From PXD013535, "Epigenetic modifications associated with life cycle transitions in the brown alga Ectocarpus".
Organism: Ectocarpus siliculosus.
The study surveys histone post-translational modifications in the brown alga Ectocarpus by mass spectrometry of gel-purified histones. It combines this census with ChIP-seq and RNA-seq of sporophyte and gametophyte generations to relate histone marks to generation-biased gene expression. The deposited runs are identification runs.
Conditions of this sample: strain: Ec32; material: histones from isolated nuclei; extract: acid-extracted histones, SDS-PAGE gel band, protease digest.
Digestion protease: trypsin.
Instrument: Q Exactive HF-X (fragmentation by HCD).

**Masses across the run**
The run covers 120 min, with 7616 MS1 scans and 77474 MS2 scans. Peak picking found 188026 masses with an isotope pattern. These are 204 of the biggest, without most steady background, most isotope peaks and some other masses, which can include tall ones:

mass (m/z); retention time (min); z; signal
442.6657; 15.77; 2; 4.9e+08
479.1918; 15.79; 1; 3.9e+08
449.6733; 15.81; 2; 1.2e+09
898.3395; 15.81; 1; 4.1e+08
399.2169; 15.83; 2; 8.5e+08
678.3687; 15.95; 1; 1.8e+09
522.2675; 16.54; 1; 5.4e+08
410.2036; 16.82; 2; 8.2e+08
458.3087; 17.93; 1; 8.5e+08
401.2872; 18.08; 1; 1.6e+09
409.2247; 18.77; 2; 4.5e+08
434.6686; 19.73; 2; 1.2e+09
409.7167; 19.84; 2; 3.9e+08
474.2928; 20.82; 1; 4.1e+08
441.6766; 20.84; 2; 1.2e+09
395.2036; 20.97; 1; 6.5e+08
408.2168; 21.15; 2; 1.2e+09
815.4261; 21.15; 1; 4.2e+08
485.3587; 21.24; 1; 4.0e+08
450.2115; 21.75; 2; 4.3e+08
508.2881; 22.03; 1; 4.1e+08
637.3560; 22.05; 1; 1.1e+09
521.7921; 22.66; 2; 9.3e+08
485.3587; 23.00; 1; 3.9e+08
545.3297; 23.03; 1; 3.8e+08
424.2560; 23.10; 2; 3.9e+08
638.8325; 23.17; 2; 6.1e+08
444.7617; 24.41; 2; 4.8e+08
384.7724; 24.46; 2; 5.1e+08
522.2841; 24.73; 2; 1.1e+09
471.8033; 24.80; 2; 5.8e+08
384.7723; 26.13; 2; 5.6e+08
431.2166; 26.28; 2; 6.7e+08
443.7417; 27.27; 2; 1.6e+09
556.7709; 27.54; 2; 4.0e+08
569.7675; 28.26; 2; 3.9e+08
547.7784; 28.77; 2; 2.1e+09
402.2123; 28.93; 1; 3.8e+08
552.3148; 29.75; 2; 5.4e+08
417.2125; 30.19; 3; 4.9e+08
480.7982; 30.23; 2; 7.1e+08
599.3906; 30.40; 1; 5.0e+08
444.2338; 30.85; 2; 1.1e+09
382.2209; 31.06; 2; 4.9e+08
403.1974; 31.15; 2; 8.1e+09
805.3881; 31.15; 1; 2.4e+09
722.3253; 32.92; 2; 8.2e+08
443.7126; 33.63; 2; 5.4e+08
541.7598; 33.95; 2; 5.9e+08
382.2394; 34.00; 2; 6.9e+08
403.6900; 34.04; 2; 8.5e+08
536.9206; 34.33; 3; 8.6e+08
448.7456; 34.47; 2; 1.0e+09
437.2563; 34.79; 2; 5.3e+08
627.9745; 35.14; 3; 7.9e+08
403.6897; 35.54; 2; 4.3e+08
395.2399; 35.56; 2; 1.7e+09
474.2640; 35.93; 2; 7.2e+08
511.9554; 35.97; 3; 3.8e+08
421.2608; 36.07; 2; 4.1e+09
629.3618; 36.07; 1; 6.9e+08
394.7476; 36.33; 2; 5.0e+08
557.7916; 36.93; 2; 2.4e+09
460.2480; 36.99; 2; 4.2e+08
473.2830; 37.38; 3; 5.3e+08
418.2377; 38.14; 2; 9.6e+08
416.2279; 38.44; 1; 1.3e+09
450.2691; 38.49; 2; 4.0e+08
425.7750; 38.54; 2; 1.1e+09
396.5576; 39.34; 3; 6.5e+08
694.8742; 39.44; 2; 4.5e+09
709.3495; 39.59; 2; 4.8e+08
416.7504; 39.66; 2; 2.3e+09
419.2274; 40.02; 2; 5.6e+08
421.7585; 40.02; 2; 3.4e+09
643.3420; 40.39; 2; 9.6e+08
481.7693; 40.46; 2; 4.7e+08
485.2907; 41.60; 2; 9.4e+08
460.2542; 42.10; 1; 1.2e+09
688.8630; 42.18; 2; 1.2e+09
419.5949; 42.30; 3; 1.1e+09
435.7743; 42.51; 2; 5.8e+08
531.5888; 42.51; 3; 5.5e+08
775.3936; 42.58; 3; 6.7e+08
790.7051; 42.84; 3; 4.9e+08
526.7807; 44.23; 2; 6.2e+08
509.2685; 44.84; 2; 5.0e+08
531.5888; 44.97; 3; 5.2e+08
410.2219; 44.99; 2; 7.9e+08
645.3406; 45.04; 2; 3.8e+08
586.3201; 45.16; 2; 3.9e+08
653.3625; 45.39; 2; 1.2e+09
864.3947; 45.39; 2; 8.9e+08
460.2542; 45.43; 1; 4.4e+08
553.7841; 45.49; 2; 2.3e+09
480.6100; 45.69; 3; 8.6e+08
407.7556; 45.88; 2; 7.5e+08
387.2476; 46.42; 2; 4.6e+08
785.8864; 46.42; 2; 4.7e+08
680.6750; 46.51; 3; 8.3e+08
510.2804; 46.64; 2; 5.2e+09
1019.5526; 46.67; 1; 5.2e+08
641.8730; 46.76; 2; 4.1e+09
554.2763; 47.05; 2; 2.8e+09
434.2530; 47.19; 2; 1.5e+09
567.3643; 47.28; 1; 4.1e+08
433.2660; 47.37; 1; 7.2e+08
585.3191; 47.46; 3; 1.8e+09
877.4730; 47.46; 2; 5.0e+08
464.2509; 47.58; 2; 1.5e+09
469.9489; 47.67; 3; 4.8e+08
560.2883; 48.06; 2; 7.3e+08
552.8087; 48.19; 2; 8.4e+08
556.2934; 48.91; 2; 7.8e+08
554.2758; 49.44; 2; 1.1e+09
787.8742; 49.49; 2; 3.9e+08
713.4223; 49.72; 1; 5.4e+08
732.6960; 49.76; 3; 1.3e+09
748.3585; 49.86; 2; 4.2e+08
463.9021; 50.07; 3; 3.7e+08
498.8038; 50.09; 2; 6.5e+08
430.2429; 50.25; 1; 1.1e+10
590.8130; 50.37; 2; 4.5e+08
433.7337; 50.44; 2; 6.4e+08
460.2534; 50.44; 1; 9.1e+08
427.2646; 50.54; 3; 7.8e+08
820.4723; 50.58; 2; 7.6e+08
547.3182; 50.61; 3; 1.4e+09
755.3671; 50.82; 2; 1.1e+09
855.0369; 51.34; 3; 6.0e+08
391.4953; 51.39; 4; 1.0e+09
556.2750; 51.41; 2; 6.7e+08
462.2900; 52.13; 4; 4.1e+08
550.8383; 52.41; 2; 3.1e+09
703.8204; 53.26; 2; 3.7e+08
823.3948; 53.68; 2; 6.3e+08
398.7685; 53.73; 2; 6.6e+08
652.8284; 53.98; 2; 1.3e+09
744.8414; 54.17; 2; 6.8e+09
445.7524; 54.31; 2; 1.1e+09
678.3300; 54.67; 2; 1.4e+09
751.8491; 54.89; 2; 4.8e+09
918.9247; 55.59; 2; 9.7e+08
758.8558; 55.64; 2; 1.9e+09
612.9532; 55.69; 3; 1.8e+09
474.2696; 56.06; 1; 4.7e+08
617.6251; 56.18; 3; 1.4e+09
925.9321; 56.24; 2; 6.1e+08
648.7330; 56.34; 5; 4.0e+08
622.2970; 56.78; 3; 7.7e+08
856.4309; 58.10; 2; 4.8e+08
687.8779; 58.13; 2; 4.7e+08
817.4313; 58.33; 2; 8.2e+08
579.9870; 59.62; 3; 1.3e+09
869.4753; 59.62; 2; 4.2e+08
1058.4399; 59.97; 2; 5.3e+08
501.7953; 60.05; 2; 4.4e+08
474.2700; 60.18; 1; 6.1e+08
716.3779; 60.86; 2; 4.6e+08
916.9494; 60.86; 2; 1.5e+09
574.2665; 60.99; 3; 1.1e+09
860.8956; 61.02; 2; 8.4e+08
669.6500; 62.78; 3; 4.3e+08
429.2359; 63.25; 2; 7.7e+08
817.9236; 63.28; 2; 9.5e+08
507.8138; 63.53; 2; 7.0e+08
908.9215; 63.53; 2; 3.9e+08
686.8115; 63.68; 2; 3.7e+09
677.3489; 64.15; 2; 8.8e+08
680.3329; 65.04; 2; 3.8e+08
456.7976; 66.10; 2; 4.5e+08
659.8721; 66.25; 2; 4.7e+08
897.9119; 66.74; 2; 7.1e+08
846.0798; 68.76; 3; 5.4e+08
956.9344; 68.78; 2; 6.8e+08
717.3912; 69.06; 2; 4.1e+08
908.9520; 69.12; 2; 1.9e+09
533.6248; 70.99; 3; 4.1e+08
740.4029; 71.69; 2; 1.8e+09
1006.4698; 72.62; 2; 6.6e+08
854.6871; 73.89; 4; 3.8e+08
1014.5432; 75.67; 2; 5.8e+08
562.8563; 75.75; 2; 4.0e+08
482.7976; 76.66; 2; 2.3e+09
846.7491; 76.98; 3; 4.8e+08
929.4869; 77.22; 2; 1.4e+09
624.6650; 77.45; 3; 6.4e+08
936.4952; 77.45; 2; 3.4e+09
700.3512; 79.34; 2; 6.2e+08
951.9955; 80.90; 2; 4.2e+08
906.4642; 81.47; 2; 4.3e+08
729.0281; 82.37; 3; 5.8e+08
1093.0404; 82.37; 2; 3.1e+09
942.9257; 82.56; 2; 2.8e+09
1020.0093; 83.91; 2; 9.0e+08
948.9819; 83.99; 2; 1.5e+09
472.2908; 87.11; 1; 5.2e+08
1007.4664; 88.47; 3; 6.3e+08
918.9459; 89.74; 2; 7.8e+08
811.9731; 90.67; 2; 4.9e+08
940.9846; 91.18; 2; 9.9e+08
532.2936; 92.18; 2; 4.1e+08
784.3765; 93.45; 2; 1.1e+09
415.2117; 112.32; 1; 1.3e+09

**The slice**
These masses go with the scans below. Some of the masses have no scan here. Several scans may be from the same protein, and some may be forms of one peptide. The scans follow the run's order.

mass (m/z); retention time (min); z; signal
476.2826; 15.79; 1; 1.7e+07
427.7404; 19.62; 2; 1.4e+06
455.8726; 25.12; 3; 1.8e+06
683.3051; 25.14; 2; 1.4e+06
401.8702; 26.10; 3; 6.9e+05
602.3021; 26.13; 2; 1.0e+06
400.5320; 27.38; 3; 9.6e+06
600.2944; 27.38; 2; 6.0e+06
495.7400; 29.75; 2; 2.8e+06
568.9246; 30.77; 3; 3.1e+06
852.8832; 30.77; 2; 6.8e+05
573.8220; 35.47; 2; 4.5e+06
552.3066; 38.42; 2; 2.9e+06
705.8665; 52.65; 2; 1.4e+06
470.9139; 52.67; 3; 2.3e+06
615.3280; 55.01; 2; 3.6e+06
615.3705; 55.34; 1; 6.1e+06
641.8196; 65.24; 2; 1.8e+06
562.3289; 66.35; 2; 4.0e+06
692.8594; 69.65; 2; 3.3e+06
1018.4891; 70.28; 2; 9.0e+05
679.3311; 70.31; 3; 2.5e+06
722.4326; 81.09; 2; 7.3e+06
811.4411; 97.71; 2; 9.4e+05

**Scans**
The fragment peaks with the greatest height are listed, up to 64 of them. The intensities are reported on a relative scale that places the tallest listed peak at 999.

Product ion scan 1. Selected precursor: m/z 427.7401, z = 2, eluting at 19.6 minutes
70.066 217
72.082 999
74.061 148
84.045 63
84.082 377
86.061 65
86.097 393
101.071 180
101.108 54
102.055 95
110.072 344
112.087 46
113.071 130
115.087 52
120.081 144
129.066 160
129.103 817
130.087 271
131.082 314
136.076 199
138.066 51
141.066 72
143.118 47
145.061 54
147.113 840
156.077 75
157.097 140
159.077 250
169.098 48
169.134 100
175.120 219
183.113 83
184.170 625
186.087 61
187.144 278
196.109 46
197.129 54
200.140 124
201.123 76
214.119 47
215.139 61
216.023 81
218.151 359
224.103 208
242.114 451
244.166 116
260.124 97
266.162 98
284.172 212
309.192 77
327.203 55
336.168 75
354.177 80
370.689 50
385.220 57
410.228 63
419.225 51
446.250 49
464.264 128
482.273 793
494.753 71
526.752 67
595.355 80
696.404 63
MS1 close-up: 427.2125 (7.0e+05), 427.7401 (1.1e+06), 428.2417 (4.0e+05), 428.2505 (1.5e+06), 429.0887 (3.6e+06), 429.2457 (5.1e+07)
Fragment ions: y1 = 147.113 | y1-H2O = 129.103 | y4 = 482.273 | b3-H2O = 242.114 | immonium L/I = 86.097 | immonium K-NH3 = 84.082 | immonium H = 110.072 | a2 = 131.082 | y1-NH3 = 130.087 | b2 = 159.077 | immonium P = 70.066 | y2 = 284.172 | immonium T = 74.061 | y4-H2O = 464.264 | y2-H2O = 266.162 | b3 = 260.124 | y5 = 595.355 | PTH internal = 336.168 | b2-H2O = 141.066 | y6 = 696.404 | y3 = 385.220 | immonium K = 101.108 | parent-NH3 2+ = 419.225
What it could be: {"GTTIPTHK": 0.99}

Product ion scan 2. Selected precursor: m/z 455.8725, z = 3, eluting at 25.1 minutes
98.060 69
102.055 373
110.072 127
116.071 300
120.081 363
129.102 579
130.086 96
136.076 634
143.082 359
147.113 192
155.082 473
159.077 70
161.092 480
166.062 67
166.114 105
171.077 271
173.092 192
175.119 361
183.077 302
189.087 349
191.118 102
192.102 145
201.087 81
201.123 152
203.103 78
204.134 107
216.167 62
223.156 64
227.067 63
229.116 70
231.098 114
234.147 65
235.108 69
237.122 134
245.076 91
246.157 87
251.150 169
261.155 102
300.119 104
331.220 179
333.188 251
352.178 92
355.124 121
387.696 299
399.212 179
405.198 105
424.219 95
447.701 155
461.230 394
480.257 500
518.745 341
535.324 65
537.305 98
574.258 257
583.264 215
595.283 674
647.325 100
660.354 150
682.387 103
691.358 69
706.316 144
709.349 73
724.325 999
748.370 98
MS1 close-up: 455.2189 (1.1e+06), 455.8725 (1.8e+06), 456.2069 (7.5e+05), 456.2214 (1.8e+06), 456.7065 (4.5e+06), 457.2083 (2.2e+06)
Fragment ions: y7 2+ = 461.230 | a1 = 102.055 | immonium F = 120.081 | y1 = 175.119 | y8 2+ = 518.745 | b2-H2O = 183.077 | y6 2+ = 387.696 | y9-H2O 2+ = 574.258 | y9 2+ = 583.264 | a2 = 173.092 | y2 = 331.220 | y2 2+ = 166.114 | y5 2+ = 352.178 | b2 = 201.087
What it could be: {"EAEDFAEQDRR": 0.99}
Looks chimeric with: STEDFSAR/2 at m/z 456.71, with b2 = 189.087 | y2 = 246.157 | y3 = 333.188 | y4 = 480.257 | y5 = 595.283 | y6 = 724.325

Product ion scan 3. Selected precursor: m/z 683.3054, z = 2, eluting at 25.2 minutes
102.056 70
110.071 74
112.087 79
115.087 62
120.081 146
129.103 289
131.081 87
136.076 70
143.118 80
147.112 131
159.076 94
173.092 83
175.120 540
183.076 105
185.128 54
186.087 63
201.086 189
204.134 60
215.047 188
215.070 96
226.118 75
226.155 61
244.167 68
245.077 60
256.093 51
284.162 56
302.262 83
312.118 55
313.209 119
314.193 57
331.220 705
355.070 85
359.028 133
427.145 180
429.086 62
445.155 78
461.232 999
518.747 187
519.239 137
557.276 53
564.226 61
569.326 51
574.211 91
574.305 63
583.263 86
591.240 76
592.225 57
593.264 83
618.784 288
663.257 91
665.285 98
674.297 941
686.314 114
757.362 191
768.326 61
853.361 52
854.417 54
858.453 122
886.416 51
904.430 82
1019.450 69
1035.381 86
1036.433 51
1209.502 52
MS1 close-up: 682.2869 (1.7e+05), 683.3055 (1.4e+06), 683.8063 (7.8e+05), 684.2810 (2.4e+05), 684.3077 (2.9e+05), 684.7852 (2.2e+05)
The same neutral mass as scan 2, in a different charge state and at about the same time. Shared peaks include scan 2's b2, y1, y2, y7 2+, y8 2+ and y9 2+.
Fragment ions: y7 2+ = 461.232 | parent-H2O 2+ = 674.297 | y2 = 331.220 | y1 = 175.120 | y10 2+ = 618.784 | y6-NH3 = 757.362 | b2 = 201.086 | y8 2+ = 518.747 | b4-H2O = 427.145 | immonium F = 120.081 | y2-H2O = 313.209 | y5-NH3 = 686.314 | b2-H2O = 183.076 | b5-H2O = 574.211 | b6 = 663.257 | y9 2+ = 583.263 | b9 = 1035.381 | a2 = 173.092 | y7-NH3 = 904.430 | immonium R-NH3 = 112.087 | b4 = 445.155 | a1 = 102.056 | y8-NH3 = 1019.450 | y4 = 574.305 | a5 = 564.226 | ED internal = 245.077 | b5 = 592.225 | y2-NH3 = 314.193 | b3-H2O = 312.118 | y4-NH3 = 557.276
What it could be: {"EAEDFAEQDRR": 0.99}

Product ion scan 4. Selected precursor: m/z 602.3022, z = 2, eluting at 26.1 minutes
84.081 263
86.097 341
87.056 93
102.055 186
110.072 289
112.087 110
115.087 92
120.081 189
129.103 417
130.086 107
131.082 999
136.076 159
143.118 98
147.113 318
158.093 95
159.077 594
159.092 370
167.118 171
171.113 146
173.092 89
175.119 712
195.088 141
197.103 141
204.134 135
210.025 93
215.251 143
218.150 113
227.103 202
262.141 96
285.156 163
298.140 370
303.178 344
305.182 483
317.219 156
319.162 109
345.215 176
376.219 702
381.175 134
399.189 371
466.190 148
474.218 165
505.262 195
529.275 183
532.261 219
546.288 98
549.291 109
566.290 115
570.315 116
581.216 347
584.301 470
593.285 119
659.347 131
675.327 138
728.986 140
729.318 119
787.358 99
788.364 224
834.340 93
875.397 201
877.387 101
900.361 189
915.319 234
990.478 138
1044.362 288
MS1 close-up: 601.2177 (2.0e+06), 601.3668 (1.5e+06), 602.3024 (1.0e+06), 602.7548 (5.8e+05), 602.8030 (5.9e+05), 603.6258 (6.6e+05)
Fragment ions: y1 = 175.119 | immonium L/I = 86.097 | immonium E = 102.055 | b5 = 529.275 | b2-NH3 = 197.103 | y5 = 675.327 | y8 = 990.478 | parent-H2O 2+ = 593.285 | immonium R-NH3 = 112.087 | y7 = 877.387 | b7 = 787.358 | y4 = 546.288 | y1-NH3 = 158.093
What it could be: {"GRLSDEEIER": 0.99}

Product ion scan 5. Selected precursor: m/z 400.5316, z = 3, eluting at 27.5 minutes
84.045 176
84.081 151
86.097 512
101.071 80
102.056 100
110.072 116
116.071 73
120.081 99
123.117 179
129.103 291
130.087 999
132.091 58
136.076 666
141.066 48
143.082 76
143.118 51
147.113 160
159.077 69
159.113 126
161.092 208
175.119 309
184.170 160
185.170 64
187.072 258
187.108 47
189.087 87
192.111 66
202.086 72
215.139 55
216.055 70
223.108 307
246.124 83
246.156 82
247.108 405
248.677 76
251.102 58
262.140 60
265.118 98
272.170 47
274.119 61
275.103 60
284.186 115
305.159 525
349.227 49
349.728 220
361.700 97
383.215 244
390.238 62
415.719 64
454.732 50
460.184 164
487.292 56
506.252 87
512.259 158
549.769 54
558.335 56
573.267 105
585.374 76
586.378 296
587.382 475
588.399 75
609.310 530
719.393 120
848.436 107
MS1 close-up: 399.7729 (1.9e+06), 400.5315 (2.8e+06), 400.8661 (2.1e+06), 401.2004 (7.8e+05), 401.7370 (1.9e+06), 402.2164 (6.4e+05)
Fragment ions: y1-NH3 = 130.087 | immonium Y = 136.076 | immonium L/I = 86.097 | y1-H2O = 129.103 | a2 = 161.092 | immonium E-H2O = 84.045 | y1 = 147.113 | immonium K-NH3 = 84.081 | y6 = 719.393 | y7 = 848.436 | immonium E = 102.056 | b2 = 189.087 | y8 2+ = 506.252 | y7-H2O 2+ = 415.719 | y3 = 390.238 | y2 = 262.140 | y9 2+ = 549.769 | y3-NH3 2+ = 187.108
What it could be: {"TSYEDTLKDK": 0.98}

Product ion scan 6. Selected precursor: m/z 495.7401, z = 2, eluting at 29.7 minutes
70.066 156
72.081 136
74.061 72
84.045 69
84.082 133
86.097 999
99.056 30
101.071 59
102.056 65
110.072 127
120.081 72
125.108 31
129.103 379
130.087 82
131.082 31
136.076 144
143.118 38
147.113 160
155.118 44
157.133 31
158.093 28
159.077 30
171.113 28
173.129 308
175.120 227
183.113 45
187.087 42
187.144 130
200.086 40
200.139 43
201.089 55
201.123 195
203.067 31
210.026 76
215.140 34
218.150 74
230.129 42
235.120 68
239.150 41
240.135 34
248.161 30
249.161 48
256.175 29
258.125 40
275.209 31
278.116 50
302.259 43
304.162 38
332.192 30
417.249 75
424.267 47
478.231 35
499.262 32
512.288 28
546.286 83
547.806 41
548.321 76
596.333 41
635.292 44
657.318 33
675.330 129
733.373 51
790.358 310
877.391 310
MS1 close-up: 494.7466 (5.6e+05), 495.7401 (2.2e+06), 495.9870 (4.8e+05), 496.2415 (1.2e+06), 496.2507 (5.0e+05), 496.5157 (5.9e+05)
Compared with scan 4, this peptide measures about 213.12 Da lighter. Shared peaks include scan 4's y1, y4, y5 and y7.
Fragment ions: immonium L/I = 86.097 | y6 = 790.358 | y7 = 877.391 | a2 = 173.129 | y1 = 175.120 | b2 = 201.123 | y5 = 675.330 | y4 = 546.286 | y3 = 417.249 | immonium E-H2O = 84.045 | immonium E = 102.056 | b2-H2O = 183.113 | y2 = 304.162 | y5-H2O = 657.318 | SD internal = 203.067 | y1-NH3 = 158.093
What it could be: {"LSDEEIER": 0.99}

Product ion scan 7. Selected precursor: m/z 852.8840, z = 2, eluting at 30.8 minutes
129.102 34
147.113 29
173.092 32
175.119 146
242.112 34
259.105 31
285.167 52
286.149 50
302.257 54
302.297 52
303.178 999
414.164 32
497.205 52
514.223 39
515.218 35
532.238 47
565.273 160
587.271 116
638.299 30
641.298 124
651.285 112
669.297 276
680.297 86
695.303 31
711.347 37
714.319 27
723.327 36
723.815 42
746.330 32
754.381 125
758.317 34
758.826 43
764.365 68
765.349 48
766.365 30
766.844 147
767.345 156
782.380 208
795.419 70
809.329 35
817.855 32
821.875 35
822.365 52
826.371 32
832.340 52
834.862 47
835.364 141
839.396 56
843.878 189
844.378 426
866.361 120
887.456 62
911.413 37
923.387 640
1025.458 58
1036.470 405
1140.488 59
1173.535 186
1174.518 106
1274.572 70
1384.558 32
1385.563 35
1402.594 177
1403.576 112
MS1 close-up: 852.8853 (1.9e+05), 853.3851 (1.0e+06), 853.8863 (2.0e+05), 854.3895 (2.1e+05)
Fragment ions: y2 = 303.178 | y8 = 923.387 | parent-NH3 2+ = 844.378 | y9 = 1036.470 | b7 = 669.297 | b8 = 782.380 | parent-H2O 2+ = 843.878 | y10 = 1173.535 | b14 = 1402.594 | y4 = 565.273 | y14 2+ 13C = 767.345 | y14 2+ = 766.844 | y1 = 175.119 | a8 = 754.381 | a7 = 641.298 | y7 = 866.361 | y10 2+ = 587.271 | b7-H2O = 651.285 | y5 = 680.297 | y11 = 1274.572 | b8-H2O = 764.365 | b12 = 1140.488 | b11 = 1025.458 | b9 = 839.396 | b9-NH3 = 822.365 | y2-H2O = 285.167 | y2-NH3 = 286.149 | b8-NH3 = 765.349 | b6 = 532.238 | b6-H2O = 514.223 | y13 2+ = 723.327 | b14-NH3 = 1385.563 | y6 = 809.329 | b6-NH3 = 515.218 | y14-NH3 2+ = 758.317 | b3-H2O = 242.112 | b2 = 173.092 | b5-NH3 = 414.164 | b14-H2O = 1384.558 | SGN internal = 259.105 | y13-H2O 2+ = 714.319
What it could be: {"ATSGNTHLGGEDFDQR": 0.99}

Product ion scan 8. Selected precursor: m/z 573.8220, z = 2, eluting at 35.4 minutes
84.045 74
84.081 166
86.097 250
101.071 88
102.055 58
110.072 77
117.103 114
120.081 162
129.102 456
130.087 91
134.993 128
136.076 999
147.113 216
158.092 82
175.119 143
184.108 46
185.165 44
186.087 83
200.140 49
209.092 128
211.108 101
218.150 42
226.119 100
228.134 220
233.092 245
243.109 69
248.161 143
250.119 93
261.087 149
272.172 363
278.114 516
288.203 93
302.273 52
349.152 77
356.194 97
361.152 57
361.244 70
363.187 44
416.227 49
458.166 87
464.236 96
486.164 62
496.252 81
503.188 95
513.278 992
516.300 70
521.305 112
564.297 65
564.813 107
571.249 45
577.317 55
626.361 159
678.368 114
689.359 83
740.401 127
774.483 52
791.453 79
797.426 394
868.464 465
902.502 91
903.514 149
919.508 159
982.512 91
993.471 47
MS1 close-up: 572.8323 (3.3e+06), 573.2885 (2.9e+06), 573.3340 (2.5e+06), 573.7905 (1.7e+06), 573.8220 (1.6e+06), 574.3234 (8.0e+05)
Fragment ions: y1-H2O = 129.102 | immonium L/I = 86.097 | b2 = 228.134 | y1 = 147.113 | immonium K-NH3 = 84.081 | y8 = 919.508 | y6 = 678.368 | parent-H2O 2+ = 564.813 | b2-NH3 = 211.108 | b3 = 356.194 | y4 = 464.236 | y1-NH3 = 130.087 | b9-H2O = 982.512 | immonium Q = 101.071 | y7 = 791.453 | immonium E-H2O = 84.045 | immonium E = 102.055 | y5 = 577.317 | a2 = 200.140 | y3 = 363.187
What it could be: {"VQQITITSEK": 0.99}
Looks chimeric with: YNAGNIPSGPR/2 at m/z 573.29, with y1 = 175.119 | y2 = 272.172 | b2 = 278.114 | b3 = 349.152 | y4 = 416.227 | y5 = 513.278 | y6 = 626.361 | y7 = 740.401 | y8 = 797.426 | y9 = 868.464

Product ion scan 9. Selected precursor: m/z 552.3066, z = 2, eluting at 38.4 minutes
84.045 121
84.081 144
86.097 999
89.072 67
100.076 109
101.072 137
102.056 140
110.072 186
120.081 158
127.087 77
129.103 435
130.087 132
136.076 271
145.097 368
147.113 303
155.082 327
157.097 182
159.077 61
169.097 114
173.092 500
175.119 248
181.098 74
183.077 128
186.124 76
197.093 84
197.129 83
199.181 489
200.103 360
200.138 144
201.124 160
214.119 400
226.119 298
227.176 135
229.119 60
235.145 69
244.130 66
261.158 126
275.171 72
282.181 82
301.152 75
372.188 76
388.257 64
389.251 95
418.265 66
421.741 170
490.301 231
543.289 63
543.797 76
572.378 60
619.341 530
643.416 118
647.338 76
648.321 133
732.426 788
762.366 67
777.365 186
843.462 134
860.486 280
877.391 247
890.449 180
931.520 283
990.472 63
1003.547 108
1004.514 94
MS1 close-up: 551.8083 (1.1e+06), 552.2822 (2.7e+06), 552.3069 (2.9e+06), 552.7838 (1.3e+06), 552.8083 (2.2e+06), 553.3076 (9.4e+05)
Fragment ions: immonium L/I = 86.097 | y6 = 732.426 | y5 = 619.341 | b2 = 173.092 | a2 = 145.097 | AQ internal = 200.103 | b2-H2O = 155.082 | b3-H2O = 226.119 | y8 = 931.520 | y7 = 860.486 | y1 = 175.119 | y4 = 490.301 | y7-H2O 2+ = 421.741 | immonium E = 102.056 | immonium Q = 101.072 | y7-NH3 = 843.462 | immonium E-H2O = 84.045 | y3 = 389.251 | b4 = 372.188 | parent-NH3 2+ = 543.797 | TAQ internal = 301.152 | b3 = 244.130
What it could be: {"ATAQLETTLR": 0.99}
Looks chimeric with: VGSSEAALLQK/2 at m/z 551.81, with y1 = 147.113 | b2 = 157.097 | y2 = 275.171 | y3 = 388.257 | y5 = 572.378 | y6 = 643.416 | y10 = 1003.547

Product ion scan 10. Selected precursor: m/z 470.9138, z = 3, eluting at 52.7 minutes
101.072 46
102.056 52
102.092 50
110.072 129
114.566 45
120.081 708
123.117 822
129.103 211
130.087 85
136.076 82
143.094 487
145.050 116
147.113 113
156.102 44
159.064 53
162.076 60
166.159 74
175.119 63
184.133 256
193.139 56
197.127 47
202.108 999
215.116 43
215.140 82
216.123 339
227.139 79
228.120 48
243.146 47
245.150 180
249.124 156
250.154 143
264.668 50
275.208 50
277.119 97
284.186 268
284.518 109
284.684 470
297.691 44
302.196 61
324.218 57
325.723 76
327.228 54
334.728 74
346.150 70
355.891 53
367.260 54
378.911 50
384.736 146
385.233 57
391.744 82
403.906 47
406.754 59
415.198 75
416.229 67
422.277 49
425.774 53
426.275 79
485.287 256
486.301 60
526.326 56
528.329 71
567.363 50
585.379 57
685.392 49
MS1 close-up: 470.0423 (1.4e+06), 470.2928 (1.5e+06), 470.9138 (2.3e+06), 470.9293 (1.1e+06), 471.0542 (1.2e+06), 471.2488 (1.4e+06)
Fragment ions: immonium F = 120.081 | y1-H2O = 129.103 | a2 = 249.124 | y1 = 147.113 | b2 = 277.119 | y1-NH3 = 130.087 | immonium E = 102.056 | y2 = 275.208 | y3 = 422.277 | immonium Q = 101.072
What it could be: {"FEELNQDLFKK": 0.90}

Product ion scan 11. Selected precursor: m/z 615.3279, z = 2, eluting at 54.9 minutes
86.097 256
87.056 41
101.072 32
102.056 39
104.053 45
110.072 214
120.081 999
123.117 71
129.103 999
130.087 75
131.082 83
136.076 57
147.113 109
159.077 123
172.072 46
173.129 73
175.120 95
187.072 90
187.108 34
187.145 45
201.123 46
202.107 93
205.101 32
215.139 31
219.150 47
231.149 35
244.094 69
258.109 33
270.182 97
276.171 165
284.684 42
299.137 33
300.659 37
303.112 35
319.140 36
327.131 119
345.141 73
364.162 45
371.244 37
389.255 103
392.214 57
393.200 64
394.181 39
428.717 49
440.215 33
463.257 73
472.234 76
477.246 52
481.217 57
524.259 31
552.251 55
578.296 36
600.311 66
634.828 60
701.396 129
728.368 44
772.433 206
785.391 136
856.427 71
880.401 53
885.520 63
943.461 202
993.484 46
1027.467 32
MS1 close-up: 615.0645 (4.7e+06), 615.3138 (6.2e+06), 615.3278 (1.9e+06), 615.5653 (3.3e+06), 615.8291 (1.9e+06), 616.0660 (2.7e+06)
Fragment ions: immonium L/I = 86.097 | y7 = 772.433 | y6 = 701.396 | a2 = 159.077 | b4-H2O = 327.131 | y1 = 175.120 | b2 = 187.072 | b4 = 345.141 | b3 = 244.094 | y8 = 885.520 | immonium E = 102.056 | b5-H2O = 440.215 | immonium Q = 101.072
What it could be: {"DAGTIAGLQVER": 0.99}
Looks chimeric with: FKLPEHLTMGNFVSAGGAHASGTK/4 at m/z 615.06, with y1 = 147.113 | b2 = 276.171 | b3 = 389.255 | y4 = 392.214 | y6 = 600.311 | y8 = 728.368 | y9 = 785.391 | y10 = 856.427 | y11 = 943.461

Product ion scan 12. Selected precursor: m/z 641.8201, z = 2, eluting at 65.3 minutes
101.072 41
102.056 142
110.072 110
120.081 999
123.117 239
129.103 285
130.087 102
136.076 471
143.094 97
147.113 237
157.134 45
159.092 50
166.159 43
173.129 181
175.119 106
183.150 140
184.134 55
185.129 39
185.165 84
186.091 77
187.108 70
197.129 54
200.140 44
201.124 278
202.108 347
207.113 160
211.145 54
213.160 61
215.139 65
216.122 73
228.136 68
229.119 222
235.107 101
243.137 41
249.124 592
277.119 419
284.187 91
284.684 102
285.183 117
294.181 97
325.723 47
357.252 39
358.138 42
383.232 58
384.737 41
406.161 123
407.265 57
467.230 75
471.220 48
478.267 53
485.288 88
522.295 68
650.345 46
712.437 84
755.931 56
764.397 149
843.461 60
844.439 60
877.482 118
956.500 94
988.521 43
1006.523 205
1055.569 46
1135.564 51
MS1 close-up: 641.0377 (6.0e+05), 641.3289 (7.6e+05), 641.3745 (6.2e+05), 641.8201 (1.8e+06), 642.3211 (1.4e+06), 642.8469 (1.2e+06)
Against scan 10, this peptide measures about 128.09 Da lighter. Shared peaks include scan 10's b2 and y1. Shifted by that mass: scan 10's y3 to 294.181 (y2 here).
Fragment ions: immonium F = 120.081 | a2 = 249.124 | b2 = 277.119 | y1-H2O = 129.103 | y1 = 147.113 | y8 = 1006.523 | y6 = 764.397 | immonium E = 102.056 | b3 = 406.161 | y7 = 877.482 | y1-NH3 = 130.087 | y2 = 294.181 | y4 = 522.295 | y3 = 407.265 | y9 = 1135.564 | LNQD internal = 471.220 | y5 = 650.345 | y8-H2O = 988.521 | NQD internal = 358.138 | immonium Q = 101.072
What it could be: {"FEELNQDLFK": 0.99}

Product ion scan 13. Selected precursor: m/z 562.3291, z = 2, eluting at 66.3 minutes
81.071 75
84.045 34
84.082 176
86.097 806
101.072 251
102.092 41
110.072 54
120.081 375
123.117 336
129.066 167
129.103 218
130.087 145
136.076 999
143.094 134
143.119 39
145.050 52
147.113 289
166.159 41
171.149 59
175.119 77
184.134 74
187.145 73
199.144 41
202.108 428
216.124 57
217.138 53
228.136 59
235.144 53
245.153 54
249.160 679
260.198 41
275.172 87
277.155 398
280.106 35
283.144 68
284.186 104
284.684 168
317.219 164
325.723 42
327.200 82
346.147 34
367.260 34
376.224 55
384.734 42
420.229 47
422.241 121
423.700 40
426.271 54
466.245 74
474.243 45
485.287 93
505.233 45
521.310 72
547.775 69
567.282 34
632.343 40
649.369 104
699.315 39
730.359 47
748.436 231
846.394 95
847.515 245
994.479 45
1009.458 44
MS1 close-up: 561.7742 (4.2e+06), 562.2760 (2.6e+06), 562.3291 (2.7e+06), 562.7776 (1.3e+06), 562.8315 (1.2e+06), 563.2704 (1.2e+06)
Fragment ions: immonium Y = 136.076 | immonium L/I = 86.097 | a2 = 249.160 | b2 = 277.155 | immonium F = 120.081 | y1 = 147.113 | immonium Q = 101.072 | y7 = 748.436 | y1-H2O = 129.103 | immonium K-NH3 = 84.082 | GA internal = 129.066 | y1-NH3 = 130.087 | y4 = 422.241 | y6 = 649.369 | y3 = 275.172 | y5 = 521.310 | VQ internal = 228.136 | VV-CO internal = 171.149 | b3 = 376.224 | VVQV internal = 426.271 | VV internal = 199.144 | y6-NH3 = 632.343 | immonium Q-NH3 = 84.045
What it could be: {"LYVVQVFGAK": 0.99}

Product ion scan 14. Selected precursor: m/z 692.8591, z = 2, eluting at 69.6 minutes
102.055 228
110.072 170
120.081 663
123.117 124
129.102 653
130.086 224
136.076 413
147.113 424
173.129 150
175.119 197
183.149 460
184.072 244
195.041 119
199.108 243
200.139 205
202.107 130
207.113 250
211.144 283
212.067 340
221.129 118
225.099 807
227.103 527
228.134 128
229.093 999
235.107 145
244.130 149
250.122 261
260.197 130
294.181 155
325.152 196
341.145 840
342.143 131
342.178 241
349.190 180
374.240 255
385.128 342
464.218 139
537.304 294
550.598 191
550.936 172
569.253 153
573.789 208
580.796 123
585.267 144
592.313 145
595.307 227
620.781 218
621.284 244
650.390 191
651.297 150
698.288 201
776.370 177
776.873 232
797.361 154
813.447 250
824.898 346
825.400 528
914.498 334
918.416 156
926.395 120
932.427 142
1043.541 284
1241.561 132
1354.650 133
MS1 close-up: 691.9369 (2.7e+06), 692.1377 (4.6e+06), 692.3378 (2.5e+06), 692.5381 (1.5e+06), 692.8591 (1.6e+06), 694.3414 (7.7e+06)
Fragment ions: b2 = 229.093 | y1-H2O = 129.102 | y1 = 147.113 | immonium Y = 136.076 | b2-NH3 = 212.067 | y7 = 914.498 | y4 = 537.304 | y8 = 1043.541 | y3 = 374.240 | y6 = 813.447 | b3 = 342.178 | immonium E = 102.055 | y1-NH3 = 130.086 | b3-NH3 = 325.152 | y5 = 650.390 | y2 = 260.197
What it could be: {"NNLETYLYNLK": 0.99}

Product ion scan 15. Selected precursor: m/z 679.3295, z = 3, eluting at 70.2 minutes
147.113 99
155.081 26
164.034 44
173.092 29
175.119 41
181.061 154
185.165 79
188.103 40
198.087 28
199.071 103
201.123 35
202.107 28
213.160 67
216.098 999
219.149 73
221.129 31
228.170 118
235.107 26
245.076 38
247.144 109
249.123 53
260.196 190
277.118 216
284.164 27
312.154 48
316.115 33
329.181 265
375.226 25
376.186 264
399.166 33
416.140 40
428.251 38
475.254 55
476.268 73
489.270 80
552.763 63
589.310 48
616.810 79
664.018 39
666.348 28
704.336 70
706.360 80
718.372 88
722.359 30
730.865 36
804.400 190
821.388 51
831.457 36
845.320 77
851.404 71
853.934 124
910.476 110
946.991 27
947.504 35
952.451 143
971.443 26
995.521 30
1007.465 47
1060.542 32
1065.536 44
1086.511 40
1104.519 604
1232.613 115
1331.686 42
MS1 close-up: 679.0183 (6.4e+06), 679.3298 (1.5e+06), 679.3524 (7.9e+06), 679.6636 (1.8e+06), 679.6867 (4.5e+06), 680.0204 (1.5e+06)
Fragment ions: y13 2+ = 804.400 | y7 = 952.451 | y10-H2O = 1232.613 | y10-H2O 2+ = 616.810 | y6 = 851.404 | y5 = 704.336 | y4 = 589.310 | y8 = 1065.536 | y1 = 175.119 | b3 = 316.115 | a2 = 173.092 | b9 = 971.443
What it could be: {"EADLDKNNALTFDEWVR": 0.90}
Looks chimeric with: SQIVFEVKPWDTETDLK/3 at m/z 679.02, with y1 = 147.113 | b2 = 216.098 | y2 = 260.196 | b3 = 329.181 | y3 = 375.226 | b4 = 428.251 | y4 = 476.268 | y6 = 706.360 | y7 = 821.388 | y8 = 1007.465 | y9 = 1104.519 | y11 = 1331.686

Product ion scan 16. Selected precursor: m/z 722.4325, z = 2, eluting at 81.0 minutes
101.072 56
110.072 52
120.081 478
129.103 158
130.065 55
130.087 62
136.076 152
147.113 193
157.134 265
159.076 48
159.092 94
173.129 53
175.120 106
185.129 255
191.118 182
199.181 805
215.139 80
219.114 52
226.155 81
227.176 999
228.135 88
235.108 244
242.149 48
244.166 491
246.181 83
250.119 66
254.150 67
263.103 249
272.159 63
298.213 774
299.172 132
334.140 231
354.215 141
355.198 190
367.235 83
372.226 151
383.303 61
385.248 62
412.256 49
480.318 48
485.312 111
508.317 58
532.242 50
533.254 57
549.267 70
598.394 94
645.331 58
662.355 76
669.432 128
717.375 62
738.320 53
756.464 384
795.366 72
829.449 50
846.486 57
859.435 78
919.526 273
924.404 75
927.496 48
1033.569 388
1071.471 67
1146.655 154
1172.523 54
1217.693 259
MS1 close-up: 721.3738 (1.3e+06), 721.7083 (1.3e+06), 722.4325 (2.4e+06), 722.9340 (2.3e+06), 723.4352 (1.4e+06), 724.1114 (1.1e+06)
Fragment ions: b2 = 227.176 | a2 = 199.181 | b3 = 298.213 | y2 = 244.166 | y9 = 1033.569 | y7 = 756.464 | y8 = 919.526 | LA-CO internal = 157.134 | y11 = 1217.693 | LA internal = 185.129 | y1 = 147.113 | y3-NH3 = 355.198 | y1-H2O = 129.103 | y10 = 1146.655 | immonium Y = 136.076 | y3 = 372.226 | y3-H2O = 354.215 | ALN internal = 299.172 | y6 = 669.432 | y4 = 485.312 | y5 = 598.394 | LN internal = 228.135 | y2-H2O = 226.155 | SAL-H2O internal = 254.150 | SAL internal = 272.159 | SALL internal = 385.248 | y1-NH3 = 130.087 | b5-NH3 = 508.317 | immonium Q = 101.072 | b8-NH3 = 829.449 | LALN internal = 412.256 | LQ internal = 242.149 | SA internal = 159.076
What it could be: {"LLALNYSALLQPK": 0.99}

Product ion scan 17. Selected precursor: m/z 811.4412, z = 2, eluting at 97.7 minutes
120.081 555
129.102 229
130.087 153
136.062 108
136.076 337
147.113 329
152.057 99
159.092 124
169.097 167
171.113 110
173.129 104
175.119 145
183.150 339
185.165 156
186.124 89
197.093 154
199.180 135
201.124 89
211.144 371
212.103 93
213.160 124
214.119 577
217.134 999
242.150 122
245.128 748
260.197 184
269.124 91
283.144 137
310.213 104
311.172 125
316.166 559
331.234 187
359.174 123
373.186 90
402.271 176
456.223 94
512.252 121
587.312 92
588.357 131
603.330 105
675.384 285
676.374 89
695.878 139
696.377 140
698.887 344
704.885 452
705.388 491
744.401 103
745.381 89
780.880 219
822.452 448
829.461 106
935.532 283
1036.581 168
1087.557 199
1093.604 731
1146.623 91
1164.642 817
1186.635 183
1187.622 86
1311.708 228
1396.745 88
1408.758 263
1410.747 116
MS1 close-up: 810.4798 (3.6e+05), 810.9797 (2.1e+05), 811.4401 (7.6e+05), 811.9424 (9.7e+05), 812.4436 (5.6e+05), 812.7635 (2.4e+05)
Fragment ions: PF-CO internal = 217.134 | y11 = 1164.642 | PF internal = 245.128 | y10 = 1093.604 | b2 = 214.119 | PFA internal = 316.166 | immonium F = 120.081 | y13 2+ 13C = 705.388 | y13 2+ = 704.885 | y7 = 822.452 | y1 = 147.113 | y6 = 675.384 | y8 = 935.532 | y13 = 1408.758 | y1-H2O = 129.102 | y12 = 1311.708 | y3 = 331.234 | y2 = 260.197 | y4 = 402.271 | y9 = 1036.581 | b2-NH3 = 197.093 | y1-NH3 = 130.087 | y13-NH3 2+ = 696.377 | y13-H2O 2+ = 695.878 | y5 = 588.357 | b3 = 311.172 | immonium W = 159.092 | NPF internal = 359.174 | b5-NH3 = 512.252 | NP internal = 212.103 | y11-H2O = 1146.623 | PFAG internal = 373.186 | a2 = 186.124
What it could be: {"VNPFAGTLFSWAALK": 0.99}

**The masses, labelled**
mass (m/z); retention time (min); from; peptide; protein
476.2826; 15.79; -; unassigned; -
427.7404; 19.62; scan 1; GTTIPTHK; Hsp
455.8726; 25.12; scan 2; EAEDFAEQDRR; Hsp
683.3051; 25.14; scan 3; EAEDFAEQDRR; Hsp
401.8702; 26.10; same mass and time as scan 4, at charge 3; GRLSDEEIER; Hsp
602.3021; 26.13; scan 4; GRLSDEEIER; Hsp
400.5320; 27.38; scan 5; TSYEDTLKDK; Hsp
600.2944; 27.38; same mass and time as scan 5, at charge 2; TSYEDTLKDK; Hsp
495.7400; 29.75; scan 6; LSDEEIER; Hsp
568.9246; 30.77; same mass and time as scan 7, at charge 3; ATSGNTHLGGEDFDQR; Hsp
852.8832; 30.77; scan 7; ATSGNTHLGGEDFDQR; Hsp
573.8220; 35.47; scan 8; VQQITITSEK; Hsp
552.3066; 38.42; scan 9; ATAQLETTLR; Abortive infection protein (D8LFE3)
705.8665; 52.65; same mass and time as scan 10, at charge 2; FEELNQDLFKK; Hsp
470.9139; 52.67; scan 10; FEELNQDLFKK; Hsp
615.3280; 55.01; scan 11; DAGTIAGLQVER; Hsp
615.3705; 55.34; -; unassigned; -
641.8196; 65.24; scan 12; FEELNQDLFK; Hsp
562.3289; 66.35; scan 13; LYVVQVFGAK; Abortive infection protein (D8LFE3)
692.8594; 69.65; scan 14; NNLETYLYNLK; Hsp
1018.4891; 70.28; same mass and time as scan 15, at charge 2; EADLDKNNALTFDEWVR; Abortive infection protein (D8LFE3)
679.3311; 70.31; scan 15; EADLDKNNALTFDEWVR; Abortive infection protein (D8LFE3)
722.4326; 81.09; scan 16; LLALNYSALLQPK; Abortive infection protein (D8LFE3)
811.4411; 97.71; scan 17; VNPFAGTLFSWAALK; Abortive infection protein (D8LFE3)

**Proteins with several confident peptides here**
- Scans 1, 2, 3, 4, 5, 6, 7, 8, 10, 11, 12 and 14: 11 peptides of Heat shock protein 70 (Hsp, D7G5X8). These scans cover residues 29-40, 89-104, 170-180, 224-231, 305-324, 328-338 and 347-367 of its 455 residues.
- Scans 9, 13, 15, 16 and 17: 5 peptides of Abortive infection protein (Esi_0148_0049, D8LFE3). These scans cover residues 113-127, 160-169, 274-283 and 355-384 of its 392 residues.